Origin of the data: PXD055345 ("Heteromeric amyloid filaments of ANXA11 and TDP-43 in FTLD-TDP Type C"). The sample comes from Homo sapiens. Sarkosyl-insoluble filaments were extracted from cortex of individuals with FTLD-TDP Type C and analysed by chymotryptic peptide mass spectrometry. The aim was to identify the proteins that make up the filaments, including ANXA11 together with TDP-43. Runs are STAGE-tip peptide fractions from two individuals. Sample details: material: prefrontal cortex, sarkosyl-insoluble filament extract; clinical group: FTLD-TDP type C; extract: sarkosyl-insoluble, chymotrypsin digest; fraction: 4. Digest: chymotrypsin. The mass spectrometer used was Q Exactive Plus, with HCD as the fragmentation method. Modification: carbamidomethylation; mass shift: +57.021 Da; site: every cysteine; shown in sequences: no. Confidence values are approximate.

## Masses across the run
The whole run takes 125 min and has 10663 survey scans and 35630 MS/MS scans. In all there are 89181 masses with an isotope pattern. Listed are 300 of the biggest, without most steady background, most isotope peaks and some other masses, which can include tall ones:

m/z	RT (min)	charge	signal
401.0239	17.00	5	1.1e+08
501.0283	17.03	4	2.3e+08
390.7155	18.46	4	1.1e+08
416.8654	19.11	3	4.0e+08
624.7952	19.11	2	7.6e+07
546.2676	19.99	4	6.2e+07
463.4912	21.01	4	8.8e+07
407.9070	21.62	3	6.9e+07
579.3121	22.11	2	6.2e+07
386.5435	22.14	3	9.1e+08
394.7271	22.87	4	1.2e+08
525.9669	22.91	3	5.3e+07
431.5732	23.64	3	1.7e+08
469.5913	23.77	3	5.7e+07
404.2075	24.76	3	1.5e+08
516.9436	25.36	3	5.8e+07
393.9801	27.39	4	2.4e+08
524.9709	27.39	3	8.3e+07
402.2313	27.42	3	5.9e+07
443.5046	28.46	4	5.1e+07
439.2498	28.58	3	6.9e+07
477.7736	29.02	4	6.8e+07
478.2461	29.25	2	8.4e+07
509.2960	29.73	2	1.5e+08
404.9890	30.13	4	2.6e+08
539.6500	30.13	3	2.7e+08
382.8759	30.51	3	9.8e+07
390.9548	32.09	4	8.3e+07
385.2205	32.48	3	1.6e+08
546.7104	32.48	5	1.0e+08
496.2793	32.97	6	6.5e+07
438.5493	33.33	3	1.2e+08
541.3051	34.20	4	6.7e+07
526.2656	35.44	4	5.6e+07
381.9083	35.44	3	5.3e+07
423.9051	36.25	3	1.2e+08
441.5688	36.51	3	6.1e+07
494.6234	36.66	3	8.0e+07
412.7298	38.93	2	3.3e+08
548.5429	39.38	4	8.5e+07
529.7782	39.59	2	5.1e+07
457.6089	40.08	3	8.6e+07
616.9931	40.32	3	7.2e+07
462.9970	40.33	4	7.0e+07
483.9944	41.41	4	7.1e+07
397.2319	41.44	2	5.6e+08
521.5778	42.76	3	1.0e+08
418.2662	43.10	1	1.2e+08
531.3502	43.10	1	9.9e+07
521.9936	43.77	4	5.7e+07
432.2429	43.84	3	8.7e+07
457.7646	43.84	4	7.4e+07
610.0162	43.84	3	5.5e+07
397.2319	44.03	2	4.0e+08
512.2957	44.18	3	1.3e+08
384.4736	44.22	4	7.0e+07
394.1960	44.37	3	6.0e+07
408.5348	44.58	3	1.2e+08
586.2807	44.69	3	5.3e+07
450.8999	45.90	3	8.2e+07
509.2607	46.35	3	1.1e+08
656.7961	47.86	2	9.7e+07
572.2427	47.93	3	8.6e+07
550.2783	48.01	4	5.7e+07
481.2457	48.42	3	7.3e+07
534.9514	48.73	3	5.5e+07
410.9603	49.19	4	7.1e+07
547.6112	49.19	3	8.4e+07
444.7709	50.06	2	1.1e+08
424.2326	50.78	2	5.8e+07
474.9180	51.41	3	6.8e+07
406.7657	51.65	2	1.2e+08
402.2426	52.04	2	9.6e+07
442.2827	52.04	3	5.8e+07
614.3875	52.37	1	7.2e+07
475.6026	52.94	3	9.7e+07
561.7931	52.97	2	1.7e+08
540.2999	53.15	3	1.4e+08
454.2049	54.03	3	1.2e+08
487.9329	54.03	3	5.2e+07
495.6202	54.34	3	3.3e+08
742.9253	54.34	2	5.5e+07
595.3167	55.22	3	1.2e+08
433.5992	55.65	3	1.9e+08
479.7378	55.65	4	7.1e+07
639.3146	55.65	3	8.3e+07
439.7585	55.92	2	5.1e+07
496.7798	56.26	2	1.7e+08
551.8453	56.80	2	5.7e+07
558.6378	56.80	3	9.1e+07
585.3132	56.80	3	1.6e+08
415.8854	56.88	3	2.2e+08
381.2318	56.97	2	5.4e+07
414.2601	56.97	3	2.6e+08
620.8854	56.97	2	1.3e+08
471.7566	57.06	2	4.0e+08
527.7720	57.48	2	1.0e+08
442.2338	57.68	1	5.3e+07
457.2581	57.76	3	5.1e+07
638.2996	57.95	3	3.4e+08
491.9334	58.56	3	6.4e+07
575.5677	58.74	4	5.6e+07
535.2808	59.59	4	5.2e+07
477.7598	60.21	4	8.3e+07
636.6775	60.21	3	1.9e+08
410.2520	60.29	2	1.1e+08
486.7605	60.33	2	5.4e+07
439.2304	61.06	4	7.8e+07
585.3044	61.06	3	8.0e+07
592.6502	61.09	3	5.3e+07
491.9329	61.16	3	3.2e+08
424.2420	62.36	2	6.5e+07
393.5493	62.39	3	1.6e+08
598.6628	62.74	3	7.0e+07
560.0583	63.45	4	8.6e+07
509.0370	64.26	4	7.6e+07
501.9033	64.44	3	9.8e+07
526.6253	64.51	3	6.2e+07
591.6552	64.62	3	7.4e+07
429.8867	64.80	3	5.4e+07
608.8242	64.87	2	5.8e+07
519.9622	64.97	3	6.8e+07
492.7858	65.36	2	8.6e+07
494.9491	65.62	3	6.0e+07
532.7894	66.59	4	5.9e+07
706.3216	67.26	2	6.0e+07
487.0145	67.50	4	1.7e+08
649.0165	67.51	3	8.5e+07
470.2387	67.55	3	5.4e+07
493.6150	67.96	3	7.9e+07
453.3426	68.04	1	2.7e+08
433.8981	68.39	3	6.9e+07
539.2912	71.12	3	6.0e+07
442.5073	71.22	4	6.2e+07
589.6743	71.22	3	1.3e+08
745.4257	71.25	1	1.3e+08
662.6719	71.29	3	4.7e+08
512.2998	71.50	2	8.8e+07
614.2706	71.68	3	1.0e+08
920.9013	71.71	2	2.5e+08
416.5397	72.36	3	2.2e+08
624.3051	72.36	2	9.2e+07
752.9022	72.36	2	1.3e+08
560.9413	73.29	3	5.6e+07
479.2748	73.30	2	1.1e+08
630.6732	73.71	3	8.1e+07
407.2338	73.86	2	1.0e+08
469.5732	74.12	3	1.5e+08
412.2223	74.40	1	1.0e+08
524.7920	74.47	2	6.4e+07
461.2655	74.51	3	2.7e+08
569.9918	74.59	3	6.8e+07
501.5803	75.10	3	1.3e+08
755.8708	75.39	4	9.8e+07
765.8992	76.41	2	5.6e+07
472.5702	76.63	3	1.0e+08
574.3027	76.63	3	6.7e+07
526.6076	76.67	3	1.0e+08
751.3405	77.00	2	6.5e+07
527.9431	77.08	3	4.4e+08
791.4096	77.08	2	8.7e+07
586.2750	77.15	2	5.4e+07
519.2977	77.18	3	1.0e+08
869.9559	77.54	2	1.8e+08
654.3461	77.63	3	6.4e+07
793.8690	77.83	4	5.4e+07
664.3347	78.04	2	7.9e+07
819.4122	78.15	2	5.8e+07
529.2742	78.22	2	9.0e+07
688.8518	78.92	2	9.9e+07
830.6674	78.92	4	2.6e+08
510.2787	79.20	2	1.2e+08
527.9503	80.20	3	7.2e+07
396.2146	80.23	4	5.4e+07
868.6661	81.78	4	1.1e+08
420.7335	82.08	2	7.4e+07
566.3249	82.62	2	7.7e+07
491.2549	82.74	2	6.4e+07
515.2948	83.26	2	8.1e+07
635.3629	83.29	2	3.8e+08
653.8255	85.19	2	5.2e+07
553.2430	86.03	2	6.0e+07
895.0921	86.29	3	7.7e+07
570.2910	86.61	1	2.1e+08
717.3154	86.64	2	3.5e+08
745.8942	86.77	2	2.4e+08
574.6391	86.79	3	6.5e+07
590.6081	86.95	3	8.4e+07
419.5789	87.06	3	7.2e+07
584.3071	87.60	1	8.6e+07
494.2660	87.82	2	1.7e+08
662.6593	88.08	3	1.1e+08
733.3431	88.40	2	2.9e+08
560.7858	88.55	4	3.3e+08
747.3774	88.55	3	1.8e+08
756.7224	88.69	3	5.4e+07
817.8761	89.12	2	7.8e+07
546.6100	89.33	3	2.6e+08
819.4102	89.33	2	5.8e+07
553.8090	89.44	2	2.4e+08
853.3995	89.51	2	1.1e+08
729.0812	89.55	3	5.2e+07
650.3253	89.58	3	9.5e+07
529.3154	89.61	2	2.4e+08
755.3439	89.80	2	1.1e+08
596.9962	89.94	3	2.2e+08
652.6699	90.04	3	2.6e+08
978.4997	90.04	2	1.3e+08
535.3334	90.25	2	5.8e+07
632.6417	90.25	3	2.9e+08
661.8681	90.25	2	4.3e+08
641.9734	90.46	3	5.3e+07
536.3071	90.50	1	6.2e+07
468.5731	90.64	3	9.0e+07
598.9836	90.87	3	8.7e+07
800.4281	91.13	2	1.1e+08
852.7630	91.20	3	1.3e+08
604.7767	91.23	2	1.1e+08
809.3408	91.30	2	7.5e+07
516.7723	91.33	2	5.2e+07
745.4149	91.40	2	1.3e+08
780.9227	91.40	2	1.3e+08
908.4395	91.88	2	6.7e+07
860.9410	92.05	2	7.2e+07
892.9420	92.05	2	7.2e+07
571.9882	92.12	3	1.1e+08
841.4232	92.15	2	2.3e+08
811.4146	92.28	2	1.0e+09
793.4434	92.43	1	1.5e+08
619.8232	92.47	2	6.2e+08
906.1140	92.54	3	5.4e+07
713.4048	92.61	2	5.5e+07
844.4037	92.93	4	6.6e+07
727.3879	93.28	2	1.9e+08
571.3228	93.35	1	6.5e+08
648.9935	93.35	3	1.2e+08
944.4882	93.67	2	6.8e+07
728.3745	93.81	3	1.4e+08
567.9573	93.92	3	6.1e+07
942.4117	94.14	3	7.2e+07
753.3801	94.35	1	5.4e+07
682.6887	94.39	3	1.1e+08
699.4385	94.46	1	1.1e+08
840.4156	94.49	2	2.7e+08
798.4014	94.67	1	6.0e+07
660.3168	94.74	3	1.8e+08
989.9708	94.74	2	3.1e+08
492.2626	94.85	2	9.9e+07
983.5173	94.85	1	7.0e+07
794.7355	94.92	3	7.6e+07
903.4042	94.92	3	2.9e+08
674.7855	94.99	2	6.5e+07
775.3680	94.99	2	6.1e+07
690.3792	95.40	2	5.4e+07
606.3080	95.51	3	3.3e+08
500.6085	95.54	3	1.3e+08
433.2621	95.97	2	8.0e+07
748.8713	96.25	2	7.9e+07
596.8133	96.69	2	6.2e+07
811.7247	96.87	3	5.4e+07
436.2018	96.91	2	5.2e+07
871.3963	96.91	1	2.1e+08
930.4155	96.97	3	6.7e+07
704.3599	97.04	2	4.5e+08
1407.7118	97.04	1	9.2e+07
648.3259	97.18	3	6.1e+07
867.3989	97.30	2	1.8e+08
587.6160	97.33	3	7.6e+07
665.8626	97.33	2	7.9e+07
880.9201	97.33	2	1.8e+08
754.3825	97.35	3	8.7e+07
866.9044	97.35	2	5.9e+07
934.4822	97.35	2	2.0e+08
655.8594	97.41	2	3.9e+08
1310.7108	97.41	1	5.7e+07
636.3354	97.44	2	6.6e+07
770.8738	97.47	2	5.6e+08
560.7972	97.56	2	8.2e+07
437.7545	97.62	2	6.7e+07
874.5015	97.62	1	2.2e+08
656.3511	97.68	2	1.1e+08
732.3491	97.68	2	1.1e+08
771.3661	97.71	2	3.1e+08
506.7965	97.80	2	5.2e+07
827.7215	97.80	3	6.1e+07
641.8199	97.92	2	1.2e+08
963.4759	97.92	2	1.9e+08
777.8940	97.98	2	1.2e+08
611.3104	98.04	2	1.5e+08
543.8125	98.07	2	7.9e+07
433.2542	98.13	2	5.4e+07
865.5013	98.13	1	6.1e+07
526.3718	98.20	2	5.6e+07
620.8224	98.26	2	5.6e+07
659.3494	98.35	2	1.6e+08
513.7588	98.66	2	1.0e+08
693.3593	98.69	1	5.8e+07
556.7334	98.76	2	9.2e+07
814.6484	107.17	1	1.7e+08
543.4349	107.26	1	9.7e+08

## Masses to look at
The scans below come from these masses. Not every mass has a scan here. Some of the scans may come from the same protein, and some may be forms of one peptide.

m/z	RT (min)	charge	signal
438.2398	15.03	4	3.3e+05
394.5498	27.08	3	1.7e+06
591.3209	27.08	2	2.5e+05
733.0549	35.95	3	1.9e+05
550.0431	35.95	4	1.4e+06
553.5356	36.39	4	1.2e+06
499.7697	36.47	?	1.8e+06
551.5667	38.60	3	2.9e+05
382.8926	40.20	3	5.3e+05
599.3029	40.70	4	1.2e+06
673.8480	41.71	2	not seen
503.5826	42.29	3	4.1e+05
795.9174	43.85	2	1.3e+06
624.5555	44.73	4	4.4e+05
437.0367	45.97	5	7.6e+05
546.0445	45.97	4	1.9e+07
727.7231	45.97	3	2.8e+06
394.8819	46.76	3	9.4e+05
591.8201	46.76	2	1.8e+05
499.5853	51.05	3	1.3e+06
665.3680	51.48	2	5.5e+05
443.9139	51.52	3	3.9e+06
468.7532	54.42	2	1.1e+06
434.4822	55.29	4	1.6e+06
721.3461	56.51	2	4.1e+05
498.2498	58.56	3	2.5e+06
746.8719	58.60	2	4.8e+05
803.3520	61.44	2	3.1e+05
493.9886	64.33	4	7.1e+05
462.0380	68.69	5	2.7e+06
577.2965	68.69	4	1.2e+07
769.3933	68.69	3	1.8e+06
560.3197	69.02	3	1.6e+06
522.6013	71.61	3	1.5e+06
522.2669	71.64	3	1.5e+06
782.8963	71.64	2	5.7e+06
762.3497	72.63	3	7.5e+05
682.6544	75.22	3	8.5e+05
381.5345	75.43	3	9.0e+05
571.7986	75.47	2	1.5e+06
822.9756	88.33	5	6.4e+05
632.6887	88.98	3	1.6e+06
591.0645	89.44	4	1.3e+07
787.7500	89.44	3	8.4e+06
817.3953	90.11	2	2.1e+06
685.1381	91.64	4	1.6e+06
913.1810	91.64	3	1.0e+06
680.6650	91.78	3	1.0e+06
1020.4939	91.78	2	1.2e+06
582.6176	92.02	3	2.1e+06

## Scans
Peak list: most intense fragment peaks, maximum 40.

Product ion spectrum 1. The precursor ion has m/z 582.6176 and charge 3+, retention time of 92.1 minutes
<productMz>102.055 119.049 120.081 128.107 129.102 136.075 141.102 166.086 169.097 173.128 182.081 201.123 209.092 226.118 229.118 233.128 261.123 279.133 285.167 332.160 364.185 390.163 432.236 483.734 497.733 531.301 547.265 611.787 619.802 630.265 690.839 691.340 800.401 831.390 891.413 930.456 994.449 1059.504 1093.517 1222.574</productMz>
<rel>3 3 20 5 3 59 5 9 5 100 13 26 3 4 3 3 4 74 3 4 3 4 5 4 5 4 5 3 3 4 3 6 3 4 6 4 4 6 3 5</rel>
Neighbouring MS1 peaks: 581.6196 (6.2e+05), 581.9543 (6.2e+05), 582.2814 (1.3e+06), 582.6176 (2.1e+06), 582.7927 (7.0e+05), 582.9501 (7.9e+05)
Peak assignments: 182.081 = y1, 279.133 = y2, 930.456 = y7, 1093.517 = b10, 547.265 = b10++, 120.081 = imm(F), 136.075 = imm(Y)
Plausible peptides:
- (-17.03)-QASIYRGGYNRFAPY [55%]
- anything else [45%]
From: RNA binding protein fox-1 homolog 1 (RBFOX1, Q9NWB1), if the peptide is right

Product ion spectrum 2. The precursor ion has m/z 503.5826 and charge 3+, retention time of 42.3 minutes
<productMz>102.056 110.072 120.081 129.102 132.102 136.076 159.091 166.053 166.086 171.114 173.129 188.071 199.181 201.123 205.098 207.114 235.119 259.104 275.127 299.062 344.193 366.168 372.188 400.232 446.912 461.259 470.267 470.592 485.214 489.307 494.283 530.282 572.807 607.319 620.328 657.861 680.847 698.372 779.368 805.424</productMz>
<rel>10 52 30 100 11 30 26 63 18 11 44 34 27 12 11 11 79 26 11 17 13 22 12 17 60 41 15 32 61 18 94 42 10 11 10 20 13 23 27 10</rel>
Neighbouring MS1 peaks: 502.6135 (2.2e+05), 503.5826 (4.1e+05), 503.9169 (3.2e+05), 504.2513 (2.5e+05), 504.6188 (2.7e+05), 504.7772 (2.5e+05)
Peak assignments: 166.053 = y1, 275.127 = b2, 530.282 = b5, 698.372 = b7, 102.056 = y1-CH4SO, 110.072 = imm(H), 136.076 = imm(Y)
Plausible peptides:
- HHALAPAPTYGVGAM(+15.99) [80%]
- anything else [20%]
From: RNA binding protein fox-1 homolog 1 (RBFOX1, Q9NWB1), if the peptide is right

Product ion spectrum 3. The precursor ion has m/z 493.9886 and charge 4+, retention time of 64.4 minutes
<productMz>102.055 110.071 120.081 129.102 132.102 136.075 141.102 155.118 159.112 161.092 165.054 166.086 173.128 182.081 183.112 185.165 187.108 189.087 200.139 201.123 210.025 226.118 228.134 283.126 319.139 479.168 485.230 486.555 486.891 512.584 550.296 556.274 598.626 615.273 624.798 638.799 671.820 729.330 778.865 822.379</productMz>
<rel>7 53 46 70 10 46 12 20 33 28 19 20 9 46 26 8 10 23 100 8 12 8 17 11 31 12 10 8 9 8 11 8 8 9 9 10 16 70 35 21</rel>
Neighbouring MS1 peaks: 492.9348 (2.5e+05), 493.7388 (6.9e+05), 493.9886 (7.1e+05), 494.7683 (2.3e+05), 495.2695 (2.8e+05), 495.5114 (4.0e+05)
Peak assignments: 182.081 = y1, 319.139 = y2, 479.168 = y3, 615.273 = y10++, 671.820 = y11++, 729.330 = y12++, 486.555 = y12+++, 778.865 = y13++, 822.379 = y14++, 228.134 = b2, 200.139 = a2, 159.112 = internal SV-CO, 161.092 = internal TS-CO, 187.108 = internal SV, 189.087 = internal TS, 102.055 = imm(E), 110.071 = imm(H), 136.075 = imm(Y), 486.891 = y12+++ isotope
Plausible peptides:
- NLTSVDLVRASEAHCHY isolated at M+1 [99%]
From: Peroxisomal acyl-coenzyme A oxidase 1 (ACOX1, Q15067)

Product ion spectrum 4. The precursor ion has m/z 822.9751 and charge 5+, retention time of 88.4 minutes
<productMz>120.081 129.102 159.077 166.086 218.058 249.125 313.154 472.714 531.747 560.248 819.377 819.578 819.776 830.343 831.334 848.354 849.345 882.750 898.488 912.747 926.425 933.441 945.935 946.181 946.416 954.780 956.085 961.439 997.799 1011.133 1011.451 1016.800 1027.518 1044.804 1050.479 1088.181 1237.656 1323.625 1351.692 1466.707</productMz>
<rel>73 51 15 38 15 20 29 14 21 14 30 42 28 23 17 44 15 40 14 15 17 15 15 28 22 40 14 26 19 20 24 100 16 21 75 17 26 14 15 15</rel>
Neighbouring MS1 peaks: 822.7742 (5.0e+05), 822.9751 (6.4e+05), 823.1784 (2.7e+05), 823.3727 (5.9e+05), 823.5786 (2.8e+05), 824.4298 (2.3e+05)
Peak assignments: -
Plausible peptides: no reliable match

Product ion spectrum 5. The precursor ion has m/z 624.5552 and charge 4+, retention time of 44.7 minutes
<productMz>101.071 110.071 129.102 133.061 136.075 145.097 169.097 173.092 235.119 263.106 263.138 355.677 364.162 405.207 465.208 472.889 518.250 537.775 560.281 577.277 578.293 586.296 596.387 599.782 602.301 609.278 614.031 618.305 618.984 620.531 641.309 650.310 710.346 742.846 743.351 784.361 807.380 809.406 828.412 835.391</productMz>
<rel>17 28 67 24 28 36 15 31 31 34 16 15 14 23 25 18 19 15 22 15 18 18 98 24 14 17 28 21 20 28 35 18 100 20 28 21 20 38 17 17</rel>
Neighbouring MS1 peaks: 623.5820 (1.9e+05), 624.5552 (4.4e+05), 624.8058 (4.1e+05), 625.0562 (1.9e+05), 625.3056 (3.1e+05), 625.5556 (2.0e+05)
Peak assignments: 133.061 = y1, 710.346 = y6, 355.677 = y6++, 173.092 = b2, 641.309 = b6, 809.406 = b8, 405.207 = b8++, 518.250 = b10++, 599.782 = b11++, 650.310 = b12++, 742.846 = b14++, 784.361 = b15-H2O++, 835.391 = b16-NH3++, 145.097 = a2, 169.097 = internal AP, 235.119 = internal PH, 364.162 = internal PEH, 465.208 = internal PEHT, 578.293 = internal PEHTL, 101.071 = imm(Q), 110.071 = imm(H), 136.075 = imm(Y), 743.351 = b14++ isotope
Plausible peptides:
- TAPHPHPAPEYTGQTTVPEHTLN [90%]
From: RNA binding protein fox-1 homolog 1 (RBFOX1, Q9NWB1)

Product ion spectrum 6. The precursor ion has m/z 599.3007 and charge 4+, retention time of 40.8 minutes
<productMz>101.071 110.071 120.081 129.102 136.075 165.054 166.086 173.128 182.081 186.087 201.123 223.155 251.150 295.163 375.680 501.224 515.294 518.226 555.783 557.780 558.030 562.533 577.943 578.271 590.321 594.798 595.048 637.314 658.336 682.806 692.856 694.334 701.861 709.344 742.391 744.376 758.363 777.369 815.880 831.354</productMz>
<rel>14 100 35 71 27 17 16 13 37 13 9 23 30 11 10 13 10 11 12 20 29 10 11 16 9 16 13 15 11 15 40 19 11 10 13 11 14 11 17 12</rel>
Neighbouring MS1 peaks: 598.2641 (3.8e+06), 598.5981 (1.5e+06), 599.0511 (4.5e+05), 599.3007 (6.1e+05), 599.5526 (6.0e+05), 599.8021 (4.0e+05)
Peak assignments: 166.086 = y1, 515.294 = y8++, 251.150 = b2, 518.226 = b9++, 682.806 = b12++, 501.224 = b13+++, 223.155 = a2, 594.798 = p-NH3++++, 101.071 = imm(Q), 110.071 = imm(H), 120.081 = imm(F), 595.048 = p-NH3++++ isotope
Plausible peptides:
- HLESSSHQETLDHIQKQTKF isolated at M+1 [90%]
From: DBIRD complex subunit ZNF326 (ZNF326, Q5BKZ1)

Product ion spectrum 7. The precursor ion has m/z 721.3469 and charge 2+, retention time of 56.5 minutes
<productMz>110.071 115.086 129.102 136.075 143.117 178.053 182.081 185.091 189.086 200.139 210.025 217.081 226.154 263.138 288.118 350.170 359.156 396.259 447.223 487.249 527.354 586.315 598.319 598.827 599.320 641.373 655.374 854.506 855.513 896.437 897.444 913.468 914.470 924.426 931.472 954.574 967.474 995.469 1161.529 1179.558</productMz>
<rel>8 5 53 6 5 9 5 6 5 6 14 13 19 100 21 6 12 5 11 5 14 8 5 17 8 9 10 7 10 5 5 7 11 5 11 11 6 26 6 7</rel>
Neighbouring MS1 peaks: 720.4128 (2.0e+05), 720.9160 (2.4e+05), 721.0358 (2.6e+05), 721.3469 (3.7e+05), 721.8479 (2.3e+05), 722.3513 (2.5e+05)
Peak assignments: 263.138 = y2, 350.170 = y3, 447.223 = y4, 924.426 = b9, 995.469 = b10, 1179.558 = b12, 931.472 = b10-CH4SO, 896.437 = a9, 967.474 = a10, 110.071 = imm(H), 897.444 = a9 isotope
Plausible peptides:
- VLGHM(+15.99)QQGGAPSPF [90%]
From: ATP-dependent 6-phosphofructokinase, platelet type (PFKP, Q01813)

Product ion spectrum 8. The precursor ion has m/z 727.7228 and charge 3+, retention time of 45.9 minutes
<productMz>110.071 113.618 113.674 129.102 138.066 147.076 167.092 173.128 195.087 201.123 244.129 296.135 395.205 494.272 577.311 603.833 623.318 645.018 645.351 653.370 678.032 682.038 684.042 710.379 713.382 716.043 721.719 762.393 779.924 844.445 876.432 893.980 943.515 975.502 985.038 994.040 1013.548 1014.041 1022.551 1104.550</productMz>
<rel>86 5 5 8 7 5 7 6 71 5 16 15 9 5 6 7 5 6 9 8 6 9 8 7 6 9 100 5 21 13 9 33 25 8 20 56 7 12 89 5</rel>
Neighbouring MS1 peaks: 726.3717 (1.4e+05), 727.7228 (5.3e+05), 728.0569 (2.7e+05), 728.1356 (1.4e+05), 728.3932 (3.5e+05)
Peak assignments: 577.311 = y5, 762.393 = y7, 876.432 = y8, 975.502 = y9, 1104.550 = y10, 779.924 = y14++, 844.445 = y15++, 893.980 = y16++, 943.515 = y17++, 994.040 = y18++, 1022.551 = y19++, 682.038 = y19+++, 195.087 = b2, 296.135 = b3, 395.205 = b4, 494.272 = b5, 623.318 = b6, 603.833 = b11++, 653.370 = b12++, 710.379 = b13++, 985.038 = y18-H2O++, 1013.548 = y19-H2O++, 1014.041 = y19-NH3++, 167.092 = a2, 721.719 = p-H2O+++, 173.128 = internal TV-CO, 201.123 = internal TV, 244.129 = internal ATA, 110.071 = imm(H)
Plausible peptides:
- HGTVVEGRKIEVNNATARVM [99%]
From: RNA binding protein fox-1 homolog 1 (RBFOX1, Q9NWB1) (or a close relative)

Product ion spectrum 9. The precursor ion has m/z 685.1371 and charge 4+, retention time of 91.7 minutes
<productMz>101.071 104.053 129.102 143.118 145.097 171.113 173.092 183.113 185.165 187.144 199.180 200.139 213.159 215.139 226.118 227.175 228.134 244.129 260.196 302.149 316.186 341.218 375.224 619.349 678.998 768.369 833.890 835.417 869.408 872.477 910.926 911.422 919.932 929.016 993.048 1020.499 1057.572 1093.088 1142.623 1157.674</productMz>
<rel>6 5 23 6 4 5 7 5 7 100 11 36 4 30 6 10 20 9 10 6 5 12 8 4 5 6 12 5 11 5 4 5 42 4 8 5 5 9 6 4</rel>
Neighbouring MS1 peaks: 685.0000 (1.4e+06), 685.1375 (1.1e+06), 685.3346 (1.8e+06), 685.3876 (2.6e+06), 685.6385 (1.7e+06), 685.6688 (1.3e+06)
Peak assignments: 1157.674 = y10, 872.477 = y15++, 929.016 = y16++, 993.048 = y18++, 1057.572 = y19++, 1093.088 = y20++, 1142.623 = y21++, 228.134 = b2, 341.218 = b3, 200.139 = a2, 101.071 = imm(Q)
Plausible peptides:
- NIIIVAEGAIDTQNKPITSEKIKEL [90%]
From: ATP-dependent 6-phosphofructokinase, platelet type (PFKP, Q01813)

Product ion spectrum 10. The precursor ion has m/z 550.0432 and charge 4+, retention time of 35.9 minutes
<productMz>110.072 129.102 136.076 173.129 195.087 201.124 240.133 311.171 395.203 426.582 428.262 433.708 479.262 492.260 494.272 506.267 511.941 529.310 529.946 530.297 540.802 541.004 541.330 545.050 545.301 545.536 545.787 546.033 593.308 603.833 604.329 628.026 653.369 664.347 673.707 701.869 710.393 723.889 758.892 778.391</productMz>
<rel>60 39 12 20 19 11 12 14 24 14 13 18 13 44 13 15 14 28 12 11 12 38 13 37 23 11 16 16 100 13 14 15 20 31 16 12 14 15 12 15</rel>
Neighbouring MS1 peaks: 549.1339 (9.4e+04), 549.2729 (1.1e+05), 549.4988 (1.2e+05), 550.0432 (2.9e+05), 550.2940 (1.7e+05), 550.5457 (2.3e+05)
Compared with scan 8, the neutral mass is about 16.00 Da heavier. Shared peaks include scan 8's b2, b4, b5, b11++, b12++ and b13++. Moved by the same mass: scan 8's y5 to 593.308, y7 to 778.391.
Peak assignments: 492.260 = y4, 593.308 = y5, 664.347 = y6, 778.391 = y7, 195.087 = b2, 395.203 = b4, 494.272 = b5, 603.833 = b11++, 653.369 = b12++, 710.393 = b13++, 511.941 = b14+++, 201.124 = y2-CH4SO, 428.262 = y4-CH4SO, 529.310 = y5-CH4SO, 701.869 = b13-NH3++, 758.892 = b14-NH3++, 545.536 = p-H2O++++, 545.787 = p-NH3++++, 110.072 = imm(H), 546.033 = p-NH3++++ isotope, 604.329 = b11++ isotope
Plausible peptides:
- HGTVVEGRKIEVNNATARVM(+15.99) [90%]
From: RNA binding protein fox-1 homolog 1 (RBFOX1, Q9NWB1) (or a close relative)

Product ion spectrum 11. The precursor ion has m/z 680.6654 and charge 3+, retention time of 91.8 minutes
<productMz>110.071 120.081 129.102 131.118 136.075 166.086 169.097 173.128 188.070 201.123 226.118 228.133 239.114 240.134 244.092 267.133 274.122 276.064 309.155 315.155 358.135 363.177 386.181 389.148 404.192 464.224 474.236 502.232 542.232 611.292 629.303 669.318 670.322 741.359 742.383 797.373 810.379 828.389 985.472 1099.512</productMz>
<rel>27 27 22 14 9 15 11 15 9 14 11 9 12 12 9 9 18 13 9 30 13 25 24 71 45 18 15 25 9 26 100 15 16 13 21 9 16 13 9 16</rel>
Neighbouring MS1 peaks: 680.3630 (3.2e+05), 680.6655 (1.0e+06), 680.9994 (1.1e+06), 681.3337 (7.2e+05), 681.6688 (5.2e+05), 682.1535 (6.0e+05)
Peak assignments: 166.086 = y1, 267.133 = y2, 404.192 = y3, 629.303 = y5, 315.155 = y5++, 742.383 = y6, 985.472 = y8, 1099.512 = y9, 274.122 = b2, 389.148 = b3, 502.232 = b4, 670.322 = b6, 741.359 = b7, 828.389 = b8, 386.181 = y3-H2O, 611.292 = y5-H2O, 810.379 = b8-H2O, 474.236 = a4, 169.097 = internal PA, 173.128 = internal SL-CO, 201.123 = internal SL, 226.118 = internal PQ, 228.133 = internal LN, 239.114 = internal HT, 240.134 = internal PAA, 244.092 = internal DQ, 276.064 = internal CD, 358.135 = internal NDQ, 363.177 = internal PQH, 464.224 = internal PQHT, 110.071 = imm(H), 120.081 = imm(F)
Plausible peptides:
- LCDLPAASLNDQLPQHTF [99%]
From: Geranylgeranyl transferase type-2 subunit alpha (RABGGTA, Q92696)

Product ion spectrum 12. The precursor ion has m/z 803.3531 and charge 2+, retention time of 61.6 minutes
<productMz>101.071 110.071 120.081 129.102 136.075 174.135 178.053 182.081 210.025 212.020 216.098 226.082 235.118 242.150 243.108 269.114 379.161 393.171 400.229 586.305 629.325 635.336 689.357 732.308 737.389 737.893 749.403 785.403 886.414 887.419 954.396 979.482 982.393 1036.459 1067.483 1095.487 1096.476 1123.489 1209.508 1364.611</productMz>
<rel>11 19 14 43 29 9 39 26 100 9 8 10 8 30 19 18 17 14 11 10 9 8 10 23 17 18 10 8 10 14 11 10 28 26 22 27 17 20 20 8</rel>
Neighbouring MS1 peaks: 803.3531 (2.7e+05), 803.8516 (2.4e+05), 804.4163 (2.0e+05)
Peak assignments: 182.081 = y1, 269.114 = y2, 243.108 = b3, 732.308 = b7, 1095.487 = b10, 379.161 = y3-H2O, 226.082 = b3-NH3, 101.071 = imm(Q), 136.075 = imm(Y)
Plausible peptides:
- GGQRSMDSYLNQSY [99%]
From: DBIRD complex subunit ZNF326 (ZNF326, Q5BKZ1)

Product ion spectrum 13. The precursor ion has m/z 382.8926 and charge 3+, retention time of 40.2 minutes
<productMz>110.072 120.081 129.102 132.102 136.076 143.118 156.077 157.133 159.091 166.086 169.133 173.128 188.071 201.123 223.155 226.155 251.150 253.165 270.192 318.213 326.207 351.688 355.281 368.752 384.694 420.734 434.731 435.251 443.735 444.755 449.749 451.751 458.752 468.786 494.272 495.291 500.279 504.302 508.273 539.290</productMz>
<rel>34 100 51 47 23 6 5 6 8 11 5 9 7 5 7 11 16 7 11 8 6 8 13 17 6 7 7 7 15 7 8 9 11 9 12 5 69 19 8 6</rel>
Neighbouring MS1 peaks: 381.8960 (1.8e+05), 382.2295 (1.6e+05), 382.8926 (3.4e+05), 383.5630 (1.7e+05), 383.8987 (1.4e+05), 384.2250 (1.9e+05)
Peak assignments: 132.102 = y1, 251.150 = b2, 351.688 = b6++, 458.752 = b8++, 449.749 = b8-H2O++, 223.155 = a2, 494.272 = internal HKDL, 110.072 = imm(H)
Plausible peptides:
- HLAHKDLTVL [90%]
From: Geranylgeranyl transferase type-2 subunit alpha (RABGGTA, Q92696)

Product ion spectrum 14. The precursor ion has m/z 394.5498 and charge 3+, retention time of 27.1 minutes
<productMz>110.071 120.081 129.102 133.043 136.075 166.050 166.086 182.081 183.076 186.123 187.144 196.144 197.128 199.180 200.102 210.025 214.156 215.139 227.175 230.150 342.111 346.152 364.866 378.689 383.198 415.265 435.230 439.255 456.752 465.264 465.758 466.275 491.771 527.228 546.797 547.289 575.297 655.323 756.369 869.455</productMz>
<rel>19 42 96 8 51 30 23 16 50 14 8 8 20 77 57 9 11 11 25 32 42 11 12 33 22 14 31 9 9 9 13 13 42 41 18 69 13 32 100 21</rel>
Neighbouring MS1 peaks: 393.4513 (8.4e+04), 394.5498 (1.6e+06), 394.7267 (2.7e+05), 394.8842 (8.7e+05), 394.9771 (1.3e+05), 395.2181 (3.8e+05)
Peak assignments: 182.081 = y1, 342.111 = y2, 527.228 = y4, 655.323 = y5, 756.369 = y6, 378.689 = y6++, 869.455 = y7, 435.230 = y7++, 491.771 = y8++, 200.102 = b2, 546.797 = y9-H2O++, 547.289 = y9-NH3++, 183.076 = b2-NH3, 186.123 = internal KG, 187.144 = internal IT-CO, 197.128 = internal IT-H2O, 199.180 = internal LI-CO, 215.139 = internal IT, 227.175 = internal LI, 230.150 = internal TK, 346.152 = internal GKC, 415.265 = internal TKGK, 133.043 = imm(C(cam)), 136.075 = imm(Y)
Plausible peptides:
- AQLITKGKCY [99%]
From: Peroxisomal acyl-coenzyme A oxidase 1 (ACOX1, Q15067)

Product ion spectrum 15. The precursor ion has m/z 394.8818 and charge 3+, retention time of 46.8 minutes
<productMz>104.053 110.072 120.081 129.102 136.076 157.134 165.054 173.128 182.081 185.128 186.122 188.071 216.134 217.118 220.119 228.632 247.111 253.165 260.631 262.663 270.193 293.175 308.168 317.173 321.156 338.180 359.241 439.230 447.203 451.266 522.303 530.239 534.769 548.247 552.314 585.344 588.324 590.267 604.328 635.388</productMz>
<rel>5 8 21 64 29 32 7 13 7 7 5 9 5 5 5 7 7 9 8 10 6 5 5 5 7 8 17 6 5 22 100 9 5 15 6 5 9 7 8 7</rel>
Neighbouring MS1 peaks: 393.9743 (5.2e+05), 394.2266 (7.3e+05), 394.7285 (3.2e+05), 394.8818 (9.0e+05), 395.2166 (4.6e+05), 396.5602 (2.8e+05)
Peak assignments: 182.081 = y1, 338.180 = y2, 451.266 = y3, 522.303 = y4, 635.388 = y5, 216.134 = b2, 447.203 = b4, 548.247 = b5, 321.156 = y2-NH3, 530.239 = b5-H2O, 157.134 = internal IA-CO, 185.128 = internal IA, 270.193 = internal IR, 136.076 = imm(Y)
Plausible peptides:
- SKACTIAIRY [99%]
From: Peroxisomal acyl-coenzyme A oxidase 1 (ACOX1, Q15067)

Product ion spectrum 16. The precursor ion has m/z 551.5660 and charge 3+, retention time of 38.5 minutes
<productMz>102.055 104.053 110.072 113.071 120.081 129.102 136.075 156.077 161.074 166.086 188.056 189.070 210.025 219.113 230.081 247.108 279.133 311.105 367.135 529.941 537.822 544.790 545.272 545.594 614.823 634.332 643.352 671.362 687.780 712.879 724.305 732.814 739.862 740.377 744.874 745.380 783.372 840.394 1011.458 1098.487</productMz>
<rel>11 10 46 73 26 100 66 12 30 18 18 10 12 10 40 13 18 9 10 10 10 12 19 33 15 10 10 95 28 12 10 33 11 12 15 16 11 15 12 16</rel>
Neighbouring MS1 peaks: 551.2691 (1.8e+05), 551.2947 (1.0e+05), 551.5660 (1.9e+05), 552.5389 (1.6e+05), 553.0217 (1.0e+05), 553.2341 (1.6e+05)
Peak assignments: 279.133 = y2, 783.372 = y7, 840.394 = y8, 1011.458 = y11, 1098.487 = y12, 732.814 = y15++, 189.070 = b2, 687.780 = b15++, 724.305 = y15-NH3++, 161.074 = a2, 367.135 = internal DNH, 104.053 = imm(M), 110.072 = imm(H), 120.081 = imm(F), 136.075 = imm(Y)
Plausible peptides:
- GMDNHSGGGGGSRFGPY [90%]
From: DBIRD complex subunit ZNF326 (ZNF326, Q5BKZ1)

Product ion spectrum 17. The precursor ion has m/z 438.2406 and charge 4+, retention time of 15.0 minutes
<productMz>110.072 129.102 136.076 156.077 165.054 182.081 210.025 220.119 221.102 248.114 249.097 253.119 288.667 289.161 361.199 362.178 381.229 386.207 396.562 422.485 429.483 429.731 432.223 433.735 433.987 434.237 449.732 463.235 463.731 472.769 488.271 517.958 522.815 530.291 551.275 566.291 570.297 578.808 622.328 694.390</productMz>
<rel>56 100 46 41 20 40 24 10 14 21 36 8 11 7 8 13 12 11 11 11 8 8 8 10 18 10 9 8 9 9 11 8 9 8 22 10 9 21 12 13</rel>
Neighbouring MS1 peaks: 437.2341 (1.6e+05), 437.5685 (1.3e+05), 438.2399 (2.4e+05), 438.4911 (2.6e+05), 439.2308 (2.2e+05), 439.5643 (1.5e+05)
Peak assignments: 182.081 = y1, 253.119 = y2, 566.291 = y5, 694.390 = y6, 472.769 = y8++, 530.291 = y9++, 578.808 = y10++, 386.207 = y10+++, 622.328 = y11++, 570.297 = y10-NH3++, 248.114 = b2-H2O, 249.097 = b2-NH3, 361.199 = b3-H2O, 362.178 = b3-NH3, 288.667 = b5-H2O++, 289.161 = b5-NH3++, 463.235 = b8-H2O++, 463.731 = b8-NH3++, 433.735 = p-H2O++++, 433.987 = p-NH3++++, 110.072 = imm(H), 136.076 = imm(Y), 434.237 = p-NH3++++ isotope
Plausible peptides:
- QHLKSPDHIKGKQAY [99%]
From: DBIRD complex subunit ZNF326 (ZNF326, Q5BKZ1)

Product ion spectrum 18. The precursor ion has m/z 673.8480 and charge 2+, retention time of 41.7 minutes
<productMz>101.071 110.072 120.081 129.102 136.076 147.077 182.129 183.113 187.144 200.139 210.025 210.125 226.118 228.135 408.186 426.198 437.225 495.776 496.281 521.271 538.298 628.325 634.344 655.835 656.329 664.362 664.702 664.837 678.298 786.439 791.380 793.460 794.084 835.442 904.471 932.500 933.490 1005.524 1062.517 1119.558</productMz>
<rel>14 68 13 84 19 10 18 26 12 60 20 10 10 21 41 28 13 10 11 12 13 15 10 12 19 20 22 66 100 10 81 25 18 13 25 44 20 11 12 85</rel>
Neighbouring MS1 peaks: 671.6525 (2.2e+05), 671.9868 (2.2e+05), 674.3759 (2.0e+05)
Peak assignments: 147.077 = y1, 678.298 = y6, 791.380 = y7, 904.471 = y8, 1005.524 = y9, 1062.517 = y10, 1119.558 = y11, 228.135 = b2, 210.125 = b2-H2O, 426.198 = b5-NH3, 538.298 = b6-H2O, 101.071 = a1, 200.139 = a2, 664.837 = p-H2O++
Plausible peptides:
- QVGGTIIGSARCQ [99%]
From: ATP-dependent 6-phosphofructokinase, platelet type (PFKP, Q01813)

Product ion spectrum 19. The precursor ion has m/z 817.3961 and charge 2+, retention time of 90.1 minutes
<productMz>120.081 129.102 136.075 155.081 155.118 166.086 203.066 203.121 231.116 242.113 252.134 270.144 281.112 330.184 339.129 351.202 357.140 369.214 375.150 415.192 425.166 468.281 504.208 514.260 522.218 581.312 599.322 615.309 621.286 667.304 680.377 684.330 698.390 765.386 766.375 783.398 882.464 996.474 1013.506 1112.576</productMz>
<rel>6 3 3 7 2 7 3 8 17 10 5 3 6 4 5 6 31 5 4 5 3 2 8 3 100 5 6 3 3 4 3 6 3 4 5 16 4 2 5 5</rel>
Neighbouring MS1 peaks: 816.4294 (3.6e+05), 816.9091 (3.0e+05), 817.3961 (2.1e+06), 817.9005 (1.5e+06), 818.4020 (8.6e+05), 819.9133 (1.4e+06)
Peak assignments: 166.086 = y1, 281.112 = y2, 425.166 = y4, 522.218 = y5, 621.286 = y6, 231.116 = b2, 330.184 = b3, 599.322 = b6, 698.390 = b7, 1013.506 = b10, 1112.576 = b11, 504.208 = y5-H2O, 581.312 = b6-H2O, 680.377 = b7-H2O, 996.474 = b10-NH3, 203.121 = a2, 155.081 = internal PG, 203.066 = internal SD, 242.113 = internal PGS, 252.134 = internal PAT-H2O, 270.144 = internal PAT, 357.140 = internal PGSD, 369.214 = internal VPAT, 415.192 = internal VSNN, 120.081 = imm(F)
Plausible peptides:
- VMVPATVSNNVPGSDF [99%]
From: ATP-dependent 6-phosphofructokinase, platelet type (PFKP, Q01813)

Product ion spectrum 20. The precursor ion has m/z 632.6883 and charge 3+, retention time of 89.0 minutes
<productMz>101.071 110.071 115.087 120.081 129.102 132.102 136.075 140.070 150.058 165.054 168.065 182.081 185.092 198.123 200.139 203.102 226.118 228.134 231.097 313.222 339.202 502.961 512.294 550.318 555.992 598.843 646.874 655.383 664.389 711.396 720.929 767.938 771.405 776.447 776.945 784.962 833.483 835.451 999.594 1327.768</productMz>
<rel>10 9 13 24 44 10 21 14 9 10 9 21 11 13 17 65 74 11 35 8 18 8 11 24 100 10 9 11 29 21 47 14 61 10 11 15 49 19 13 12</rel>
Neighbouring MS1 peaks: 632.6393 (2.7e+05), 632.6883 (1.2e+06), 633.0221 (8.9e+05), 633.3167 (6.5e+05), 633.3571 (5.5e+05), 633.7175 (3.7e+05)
Peak assignments: 132.102 = y1, 999.594 = y8, 1327.768 = y11, 664.389 = y11++, 720.929 = y12++, 784.962 = y13++, 833.483 = y14++, 555.992 = y14+++, 231.097 = b2, 655.383 = y11-H2O++, 776.447 = y13-NH3++, 203.102 = a2, 339.202 = internal PQI, 101.071 = imm(Q), 776.945 = y13-NH3++ isotope
Plausible peptides:
- TEPQITQVNQRVKELL [90%]
From: Peroxisomal acyl-coenzyme A oxidase 1 (ACOX1, Q15067)

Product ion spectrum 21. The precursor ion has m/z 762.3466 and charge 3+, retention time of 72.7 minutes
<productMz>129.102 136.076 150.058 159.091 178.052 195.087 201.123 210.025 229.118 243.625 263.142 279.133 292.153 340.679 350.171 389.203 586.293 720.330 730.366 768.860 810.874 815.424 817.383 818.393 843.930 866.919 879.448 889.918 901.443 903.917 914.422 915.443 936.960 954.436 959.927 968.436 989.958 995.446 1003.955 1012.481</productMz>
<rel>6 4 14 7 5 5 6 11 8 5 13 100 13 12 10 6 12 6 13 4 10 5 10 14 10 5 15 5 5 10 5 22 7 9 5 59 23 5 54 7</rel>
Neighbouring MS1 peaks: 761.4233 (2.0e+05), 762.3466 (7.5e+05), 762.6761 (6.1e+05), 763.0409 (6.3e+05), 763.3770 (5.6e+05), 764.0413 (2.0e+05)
Peak assignments: 279.133 = y2, 350.171 = y3, 586.293 = b5, 810.874 = b16++, 903.917 = b17++, 968.436 = b18++, 1003.955 = b19++, 959.927 = b18-NH3++, 995.446 = b19-NH3++, 201.123 = internal SL, 229.118 = internal LD, 136.076 = imm(Y), 159.091 = imm(W)
Plausible peptides:
- RNSLDSFGGRNQGGSSWEAPY [90%]
From: DBIRD complex subunit ZNF326 (ZNF326, Q5BKZ1)

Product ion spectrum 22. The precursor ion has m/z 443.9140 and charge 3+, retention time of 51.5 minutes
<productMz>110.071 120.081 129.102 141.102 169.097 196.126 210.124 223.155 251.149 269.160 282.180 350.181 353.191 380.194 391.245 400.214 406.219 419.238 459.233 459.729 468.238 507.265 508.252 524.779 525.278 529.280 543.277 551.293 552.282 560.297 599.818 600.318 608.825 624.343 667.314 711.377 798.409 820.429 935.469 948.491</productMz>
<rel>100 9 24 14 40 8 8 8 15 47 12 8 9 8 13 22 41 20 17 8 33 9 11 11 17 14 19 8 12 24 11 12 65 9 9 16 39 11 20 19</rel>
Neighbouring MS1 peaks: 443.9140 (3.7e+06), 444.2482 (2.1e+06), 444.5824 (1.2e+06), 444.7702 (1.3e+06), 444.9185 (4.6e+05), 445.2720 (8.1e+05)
Peak assignments: 269.160 = y2, 525.278 = y4, 624.343 = y5, 711.377 = y6, 798.409 = y7, 935.469 = y8, 468.238 = y8++, 524.779 = y9++, 560.297 = y10++, 608.825 = y11++, 406.219 = y11+++, 282.180 = b3, 599.818 = b11++, 251.149 = y2-H2O, 380.194 = y3-NH3, 507.265 = y4-H2O, 508.252 = y4-NH3, 459.233 = y8-H2O++, 459.729 = y8-NH3++, 551.293 = y10-H2O++, 141.102 = internal PA-CO, 169.097 = internal PA, 419.238 = internal PALH, 110.071 = imm(H), 600.318 = b11++ isotope
Plausible peptides:
- IPALHSSVQQHL [99%]
From: DBIRD complex subunit ZNF326 (ZNF326, Q5BKZ1)

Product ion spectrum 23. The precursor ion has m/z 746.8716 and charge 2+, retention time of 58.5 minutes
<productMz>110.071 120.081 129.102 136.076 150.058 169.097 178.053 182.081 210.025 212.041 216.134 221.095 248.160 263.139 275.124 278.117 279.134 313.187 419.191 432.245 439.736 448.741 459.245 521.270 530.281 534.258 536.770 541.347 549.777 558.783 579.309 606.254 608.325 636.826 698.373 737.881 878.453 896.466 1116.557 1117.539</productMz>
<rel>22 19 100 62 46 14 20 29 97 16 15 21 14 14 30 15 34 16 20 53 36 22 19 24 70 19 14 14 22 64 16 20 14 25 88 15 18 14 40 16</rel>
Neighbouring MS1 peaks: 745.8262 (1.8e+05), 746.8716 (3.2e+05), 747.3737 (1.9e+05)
Peak assignments: 150.058 = y1, 221.095 = y2, 278.117 = y3, 275.124 = b2, 459.245 = b4, 530.281 = b5, 698.373 = b7, 896.466 = b9, 448.741 = b9++, 1116.557 = b11, 558.783 = b11++, 636.826 = b13++, 878.453 = b9-H2O, 439.736 = b9-H2O++, 521.270 = b10-H2O++, 549.777 = b11-H2O++, 169.097 = internal AP, 419.191 = internal PTYG, 110.071 = imm(H), 136.076 = imm(Y)
Plausible peptides:
- HHALAPAPTYGVGAM [99%]
From: RNA binding protein fox-1 homolog 1 (RBFOX1, Q9NWB1)

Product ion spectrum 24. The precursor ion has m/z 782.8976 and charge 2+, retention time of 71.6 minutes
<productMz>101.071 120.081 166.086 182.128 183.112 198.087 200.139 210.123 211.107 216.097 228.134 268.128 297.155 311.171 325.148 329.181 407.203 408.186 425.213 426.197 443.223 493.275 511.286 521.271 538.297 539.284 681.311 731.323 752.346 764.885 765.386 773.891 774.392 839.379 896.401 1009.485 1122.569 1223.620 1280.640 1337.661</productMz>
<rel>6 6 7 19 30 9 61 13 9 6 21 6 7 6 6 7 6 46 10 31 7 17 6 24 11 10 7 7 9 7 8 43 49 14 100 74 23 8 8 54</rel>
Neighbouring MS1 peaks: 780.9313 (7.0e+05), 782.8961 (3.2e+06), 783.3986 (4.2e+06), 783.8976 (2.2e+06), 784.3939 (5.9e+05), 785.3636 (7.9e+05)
Relative to scan 18, this peptide measures about 218.10 Da heavier. Recurring here: that scan's b2. Moved by the same mass: that scan's y6 to 896.401 (y8 here), y7 to 1009.485 (y9 here), y8 to 1122.569 (y10 here), y9 to 1223.620 (y11 here), y10 to 1280.640 (y12 here).
Peak assignments: 166.086 = y1, 681.311 = y5, 752.346 = y6, 839.379 = y7, 896.401 = y8, 1009.485 = y9, 1122.569 = y10, 1223.620 = y11, 1280.640 = y12, 1337.661 = y13, 228.134 = b2, 443.223 = b5, 210.123 = b2-H2O, 211.107 = b2-NH3, 268.128 = b3-NH3, 325.148 = b4-NH3, 425.213 = b5-H2O, 426.197 = b5-NH3, 538.297 = b6-H2O, 539.284 = b6-NH3, 101.071 = a1, 200.139 = a2, 773.891 = p-H2O++, 198.087 = internal GGT-H2O, 216.097 = internal GGT, 329.181 = internal GGTI, 120.081 = imm(F), 774.392 = p-H2O++ isotope
Plausible peptides:
- QVGGTIIGSARCQAF [99%]
From: ATP-dependent 6-phosphofructokinase, platelet type (PFKP, Q01813)

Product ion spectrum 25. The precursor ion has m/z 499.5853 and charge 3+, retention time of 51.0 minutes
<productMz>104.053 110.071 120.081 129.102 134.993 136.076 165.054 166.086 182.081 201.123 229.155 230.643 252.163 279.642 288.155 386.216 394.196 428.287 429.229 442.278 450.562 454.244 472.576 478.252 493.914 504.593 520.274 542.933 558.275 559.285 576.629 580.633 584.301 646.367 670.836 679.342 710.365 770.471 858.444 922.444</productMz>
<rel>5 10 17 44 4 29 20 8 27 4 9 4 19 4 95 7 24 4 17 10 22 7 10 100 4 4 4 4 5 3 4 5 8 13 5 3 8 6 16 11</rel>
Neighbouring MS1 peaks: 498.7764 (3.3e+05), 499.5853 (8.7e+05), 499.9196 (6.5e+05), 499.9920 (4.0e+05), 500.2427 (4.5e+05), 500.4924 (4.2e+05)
Peak assignments: 166.086 = y1, 710.365 = y5, 922.444 = y7, 230.643 = b3++, 288.155 = b4++, 394.196 = b6++, 646.367 = y5-CH4SO, 858.444 = y7-CH4SO, 558.275 = b4-NH3, 279.642 = b4-NH3++, 520.274 = b8-NH3++, 584.301 = b9-NH3++, 478.252 = p-CH4SO+++, 493.914 = p-NH3+++, 104.053 = imm(M), 120.081 = imm(F)
Plausible peptides:
- RFRDPDLRQM(+15.99)F [99%]
From: RNA binding protein fox-1 homolog 1 (RBFOX1, Q9NWB1) (or a close relative)

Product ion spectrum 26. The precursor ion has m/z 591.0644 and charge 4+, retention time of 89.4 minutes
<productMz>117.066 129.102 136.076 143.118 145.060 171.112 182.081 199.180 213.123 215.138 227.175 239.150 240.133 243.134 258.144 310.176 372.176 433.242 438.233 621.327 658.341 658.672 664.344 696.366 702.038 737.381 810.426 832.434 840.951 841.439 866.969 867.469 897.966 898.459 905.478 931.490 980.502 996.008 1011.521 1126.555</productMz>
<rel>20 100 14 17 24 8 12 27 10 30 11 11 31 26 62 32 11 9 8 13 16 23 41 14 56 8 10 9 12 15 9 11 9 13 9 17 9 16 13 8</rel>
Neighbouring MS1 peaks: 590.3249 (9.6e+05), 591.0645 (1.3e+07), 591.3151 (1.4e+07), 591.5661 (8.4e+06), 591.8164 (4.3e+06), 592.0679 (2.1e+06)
Peak assignments: 182.081 = y1, 310.176 = y2, 438.233 = y3, 737.381 = y6, 433.242 = y7++, 980.502 = y8, 810.426 = y14++, 866.969 = y15++, 931.490 = y16++, 621.327 = y16+++, 996.008 = y17++, 664.344 = y17+++, 702.038 = y18+++, 145.060 = b2, 258.144 = b3, 240.133 = b3-H2O, 117.066 = a2, 143.118 = internal GL-CO, 171.112 = internal GL, 199.180 = internal LL-CO, 215.138 = internal LE-CO, 227.175 = internal LL, 243.134 = internal LE, 372.176 = internal LEE, 136.076 = imm(Y), 867.469 = y15++ isotope
Plausible peptides:
- SGLLEELARNGQIDKEAVQKY [99%]
From: ATP-dependent 6-phosphofructokinase, platelet type (PFKP, Q01813)

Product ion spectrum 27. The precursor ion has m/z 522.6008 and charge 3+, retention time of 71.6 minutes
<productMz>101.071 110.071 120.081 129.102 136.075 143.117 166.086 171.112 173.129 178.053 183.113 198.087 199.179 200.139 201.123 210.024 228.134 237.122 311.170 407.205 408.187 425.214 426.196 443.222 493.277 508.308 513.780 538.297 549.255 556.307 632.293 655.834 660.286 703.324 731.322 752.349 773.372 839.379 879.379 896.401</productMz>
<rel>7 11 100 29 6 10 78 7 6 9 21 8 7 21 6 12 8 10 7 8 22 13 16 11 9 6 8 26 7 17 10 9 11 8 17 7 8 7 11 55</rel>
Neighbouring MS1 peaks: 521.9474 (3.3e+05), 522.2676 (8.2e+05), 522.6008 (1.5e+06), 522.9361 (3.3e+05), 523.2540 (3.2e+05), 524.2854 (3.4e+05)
Peak assignments: 166.086 = y1, 237.122 = y2, 752.349 = y6, 839.379 = y7, 896.401 = y8, 228.134 = b2, 443.222 = b5, 556.307 = b6, 879.379 = y8-NH3, 425.214 = b5-H2O, 426.196 = b5-NH3, 538.297 = b6-H2O, 655.834 = b13-H2O++, 101.071 = a1, 200.139 = a2, 143.117 = internal IG-CO, 171.112 = internal IG, 120.081 = imm(F)
Plausible peptides:
- QVGGTIIGSARCQAF isolated at M+1 [99%]
From: ATP-dependent 6-phosphofructokinase, platelet type (PFKP, Q01813)

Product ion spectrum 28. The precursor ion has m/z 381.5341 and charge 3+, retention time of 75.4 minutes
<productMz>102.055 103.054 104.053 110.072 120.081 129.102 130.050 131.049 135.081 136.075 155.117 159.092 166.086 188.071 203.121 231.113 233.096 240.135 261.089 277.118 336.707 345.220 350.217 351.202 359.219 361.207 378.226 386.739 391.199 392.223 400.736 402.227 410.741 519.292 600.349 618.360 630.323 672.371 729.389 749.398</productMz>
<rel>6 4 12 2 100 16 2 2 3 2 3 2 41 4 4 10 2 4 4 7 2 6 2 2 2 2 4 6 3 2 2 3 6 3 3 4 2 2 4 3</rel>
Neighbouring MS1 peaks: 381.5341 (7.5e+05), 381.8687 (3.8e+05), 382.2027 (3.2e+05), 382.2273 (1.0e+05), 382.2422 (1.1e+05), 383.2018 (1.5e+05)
Peak assignments: 166.086 = y1, 391.199 = b3, 519.292 = b4, 618.360 = b5, 359.219 = b6++, 277.118 = y2-H2O, 600.349 = b5-H2O, 233.096 = internal ME-CO, 261.089 = internal ME, 102.055 = imm(E), 104.053 = imm(M), 120.081 = imm(F)
Plausible peptides:
- KFDKVVMEF [99%]
From: DBIRD complex subunit ZNF326 (ZNF326, Q5BKZ1)

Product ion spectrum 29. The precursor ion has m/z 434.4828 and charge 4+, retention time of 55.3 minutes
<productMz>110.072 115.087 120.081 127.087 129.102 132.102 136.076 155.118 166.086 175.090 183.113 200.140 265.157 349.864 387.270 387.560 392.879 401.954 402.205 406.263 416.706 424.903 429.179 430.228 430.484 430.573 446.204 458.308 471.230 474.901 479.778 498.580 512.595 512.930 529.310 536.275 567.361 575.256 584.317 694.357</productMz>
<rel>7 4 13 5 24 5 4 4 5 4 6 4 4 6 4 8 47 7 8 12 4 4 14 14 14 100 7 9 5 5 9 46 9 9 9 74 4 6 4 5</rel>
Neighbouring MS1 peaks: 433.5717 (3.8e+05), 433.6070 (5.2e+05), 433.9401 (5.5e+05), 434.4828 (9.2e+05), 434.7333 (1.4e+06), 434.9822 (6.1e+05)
Peak assignments: 132.102 = y1, 387.270 = y3, 458.308 = y4, 387.560 = y9+++, 430.573 = y10+++, 512.595 = y12+++, 536.275 = y13+++, 200.140 = b2, 446.204 = b4, 694.357 = y11-NH3++, 183.113 = b2-NH3, 429.179 = b4-NH3, 430.228 = p-NH3++++, 120.081 = imm(F), 512.930 = y12+++ isotope
Plausible peptides:
- KAMDERRFQDAVRL [99%]
From: ATP-dependent 6-phosphofructokinase, platelet type (PFKP, Q01813)

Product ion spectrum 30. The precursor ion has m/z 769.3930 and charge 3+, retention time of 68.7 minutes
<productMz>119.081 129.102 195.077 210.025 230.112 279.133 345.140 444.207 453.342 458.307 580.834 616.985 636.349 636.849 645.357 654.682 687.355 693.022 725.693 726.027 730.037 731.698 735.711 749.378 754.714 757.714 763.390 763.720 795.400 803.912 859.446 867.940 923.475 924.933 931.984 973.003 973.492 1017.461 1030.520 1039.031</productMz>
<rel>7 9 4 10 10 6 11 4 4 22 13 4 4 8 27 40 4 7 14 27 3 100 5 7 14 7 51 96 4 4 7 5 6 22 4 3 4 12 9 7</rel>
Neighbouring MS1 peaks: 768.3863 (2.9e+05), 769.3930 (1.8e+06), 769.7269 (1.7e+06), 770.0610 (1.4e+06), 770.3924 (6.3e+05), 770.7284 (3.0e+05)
Peak assignments: 458.307 = y4, 580.834 = y9++, 645.357 = y10++, 803.912 = y13++, 931.984 = y15++, 654.682 = y16+++, 1039.031 = y17++, 693.022 = y17+++, 735.711 = y18+++, 230.112 = b2, 345.140 = b3, 444.207 = b4, 1017.461 = b9, 924.933 = b15++, 636.349 = y10-H2O++, 795.400 = y13-NH3++, 859.446 = y14-NH3++, 923.475 = y15-NH3++, 973.003 = y16-NH3++, 1030.520 = y17-NH3++, 763.390 = p-H2O+++, 763.720 = p-NH3+++
Plausible peptides:
- TQDVQKAMDERRFQDAVRL [90%]
From: ATP-dependent 6-phosphofructokinase, platelet type (PFKP, Q01813)

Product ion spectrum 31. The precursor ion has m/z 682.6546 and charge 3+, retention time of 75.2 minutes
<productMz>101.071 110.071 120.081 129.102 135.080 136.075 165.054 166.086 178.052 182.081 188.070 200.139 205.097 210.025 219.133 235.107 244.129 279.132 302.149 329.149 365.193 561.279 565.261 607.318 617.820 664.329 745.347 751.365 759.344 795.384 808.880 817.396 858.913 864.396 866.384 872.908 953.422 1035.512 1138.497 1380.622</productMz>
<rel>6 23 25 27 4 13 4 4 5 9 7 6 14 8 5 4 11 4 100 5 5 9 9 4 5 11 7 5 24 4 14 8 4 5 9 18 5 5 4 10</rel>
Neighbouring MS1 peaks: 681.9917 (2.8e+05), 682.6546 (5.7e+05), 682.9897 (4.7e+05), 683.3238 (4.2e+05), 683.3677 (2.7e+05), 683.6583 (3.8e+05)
Peak assignments: 205.097 = y1, 302.149 = y2, 795.384 = y6, 200.139 = b2, 565.261 = b5, 664.329 = b6, 751.365 = b7, 866.384 = b8, 953.422 = b9, 1138.497 = b11, 1380.622 = b13, 759.344 = b14++, 808.880 = b15++, 872.908 = b16++, 864.396 = b16-NH3++, 365.193 = internal HVQ, 101.071 = imm(Q), 110.071 = imm(H), 136.075 = imm(Y)
Plausible peptides:
- KASYDVSDSGQLEHVQPW [99%]
From: ATP-dependent 6-phosphofructokinase, platelet type (PFKP, Q01813)

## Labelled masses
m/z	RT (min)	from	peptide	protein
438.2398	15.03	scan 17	QHLKSPDHIKGKQAY	ZNF326
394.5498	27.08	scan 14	AQLITKGKCY	ACOX1
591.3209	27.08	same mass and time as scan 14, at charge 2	AQLITKGKCY	ACOX1
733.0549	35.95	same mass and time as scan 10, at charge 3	HGTVVEGRKIEVNNATARVM(+15.99)	RBFOX1 (or a close relative)
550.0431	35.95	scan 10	HGTVVEGRKIEVNNATARVM(+15.99)	RBFOX1 (or a close relative)
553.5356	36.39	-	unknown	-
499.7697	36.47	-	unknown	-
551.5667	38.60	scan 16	GMDNHSGGGGGSRFGPY	ZNF326
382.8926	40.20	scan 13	HLAHKDLTVL	RABGGTA
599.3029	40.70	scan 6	HLESSSHQETLDHIQKQTKF isolated at M+1	ZNF326
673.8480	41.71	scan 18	QVGGTIIGSARCQ	PFKP
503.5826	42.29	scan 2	HHALAPAPTYGVGAM(+15.99) (uncertain)	RBFOX1, if the peptide is right
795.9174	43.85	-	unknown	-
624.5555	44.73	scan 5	TAPHPHPAPEYTGQTTVPEHTLN	RBFOX1
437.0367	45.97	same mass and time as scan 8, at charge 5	HGTVVEGRKIEVNNATARVM	RBFOX1 (or a close relative)
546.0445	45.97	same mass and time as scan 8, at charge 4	HGTVVEGRKIEVNNATARVM	RBFOX1 (or a close relative)
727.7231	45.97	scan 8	HGTVVEGRKIEVNNATARVM	RBFOX1 (or a close relative)
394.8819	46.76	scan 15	SKACTIAIRY	ACOX1
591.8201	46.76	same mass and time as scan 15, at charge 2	SKACTIAIRY	ACOX1
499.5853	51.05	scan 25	RFRDPDLRQM(+15.99)F	RBFOX1 (or a close relative)
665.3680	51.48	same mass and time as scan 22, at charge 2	IPALHSSVQQHL	ZNF326
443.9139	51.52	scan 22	IPALHSSVQQHL	ZNF326
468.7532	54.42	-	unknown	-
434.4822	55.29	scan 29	KAMDERRFQDAVRL	PFKP
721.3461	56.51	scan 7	VLGHM(+15.99)QQGGAPSPF	PFKP
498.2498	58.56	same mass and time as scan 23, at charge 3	HHALAPAPTYGVGAM	RBFOX1
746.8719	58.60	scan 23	HHALAPAPTYGVGAM	RBFOX1
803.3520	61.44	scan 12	GGQRSMDSYLNQSY	ZNF326
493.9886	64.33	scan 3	NLTSVDLVRASEAHCHY isolated at M+1	ACOX1
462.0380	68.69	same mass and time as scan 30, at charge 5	TQDVQKAMDERRFQDAVRL	PFKP
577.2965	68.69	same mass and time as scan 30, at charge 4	TQDVQKAMDERRFQDAVRL	PFKP
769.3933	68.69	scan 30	TQDVQKAMDERRFQDAVRL	PFKP
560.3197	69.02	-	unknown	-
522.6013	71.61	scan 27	QVGGTIIGSARCQAF isolated at M+1	PFKP
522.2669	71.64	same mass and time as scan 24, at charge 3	QVGGTIIGSARCQAF	PFKP
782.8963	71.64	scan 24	QVGGTIIGSARCQAF	PFKP
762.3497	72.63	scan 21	RNSLDSFGGRNQGGSSWEAPY	ZNF326
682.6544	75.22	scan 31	KASYDVSDSGQLEHVQPW	PFKP
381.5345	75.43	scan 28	KFDKVVMEF	ZNF326
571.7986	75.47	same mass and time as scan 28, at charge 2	KFDKVVMEF	ZNF326
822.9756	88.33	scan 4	unknown	-
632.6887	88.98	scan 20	TEPQITQVNQRVKELL	ACOX1
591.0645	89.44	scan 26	SGLLEELARNGQIDKEAVQKY	PFKP
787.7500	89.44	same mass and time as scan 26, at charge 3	SGLLEELARNGQIDKEAVQKY	PFKP
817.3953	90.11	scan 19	VMVPATVSNNVPGSDF	PFKP
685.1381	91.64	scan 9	NIIIVAEGAIDTQNKPITSEKIKEL	PFKP
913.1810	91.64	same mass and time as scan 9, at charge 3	NIIIVAEGAIDTQNKPITSEKIKEL	PFKP
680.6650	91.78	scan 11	LCDLPAASLNDQLPQHTF	RABGGTA
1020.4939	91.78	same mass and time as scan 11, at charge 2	LCDLPAASLNDQLPQHTF	RABGGTA
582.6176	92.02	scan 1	(-17.03)-QASIYRGGYNRFAPY (uncertain)	RBFOX1, if the peptide is right

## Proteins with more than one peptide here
- Scans 3, 14, 15 and 20: 4 peptides of Peroxisomal acyl-coenzyme A oxidase 1 (ACOX1, Q15067). These scans cover residues 191-200, 294-303, 517-533 and 581-596 of its 660 residues.
- Scans 5, 8, 10, 23 and 25: 4 peptides of RNA binding protein fox-1 homolog 1 (RBFOX1, Q9NWB1). These scans cover residues 42-64, 127-137, 177-196 and 343-357 of its 397 residues. 2 of the peptides could also come from a close relative. Scans 1 and 2 may belong here too.
- Scans 6, 12, 16, 17, 21, 22 and 28: 7 peptides of DBIRD complex subunit ZNF326 (ZNF326, Q5BKZ1). These scans cover residues 44-74, 116-136, 330-356 and 414-437 of its 582 residues.
- Scans 7, 9, 18, 19, 24, 26, 27, 29, 30 and 31: 9 peptides of ATP-dependent 6-phosphofructokinase, platelet type (PFKP, Q01813). These scans cover residues 87-101, 142-162, 267-291, 364-382, 533-548, 668-681 and 765-782 of its 784 residues.
- Scans 11 and 13: 2 peptides of Geranylgeranyl transferase type-2 subunit alpha (RABGGTA, Q92696). These scans cover residues 301-318 and 447-456 of its 567 residues.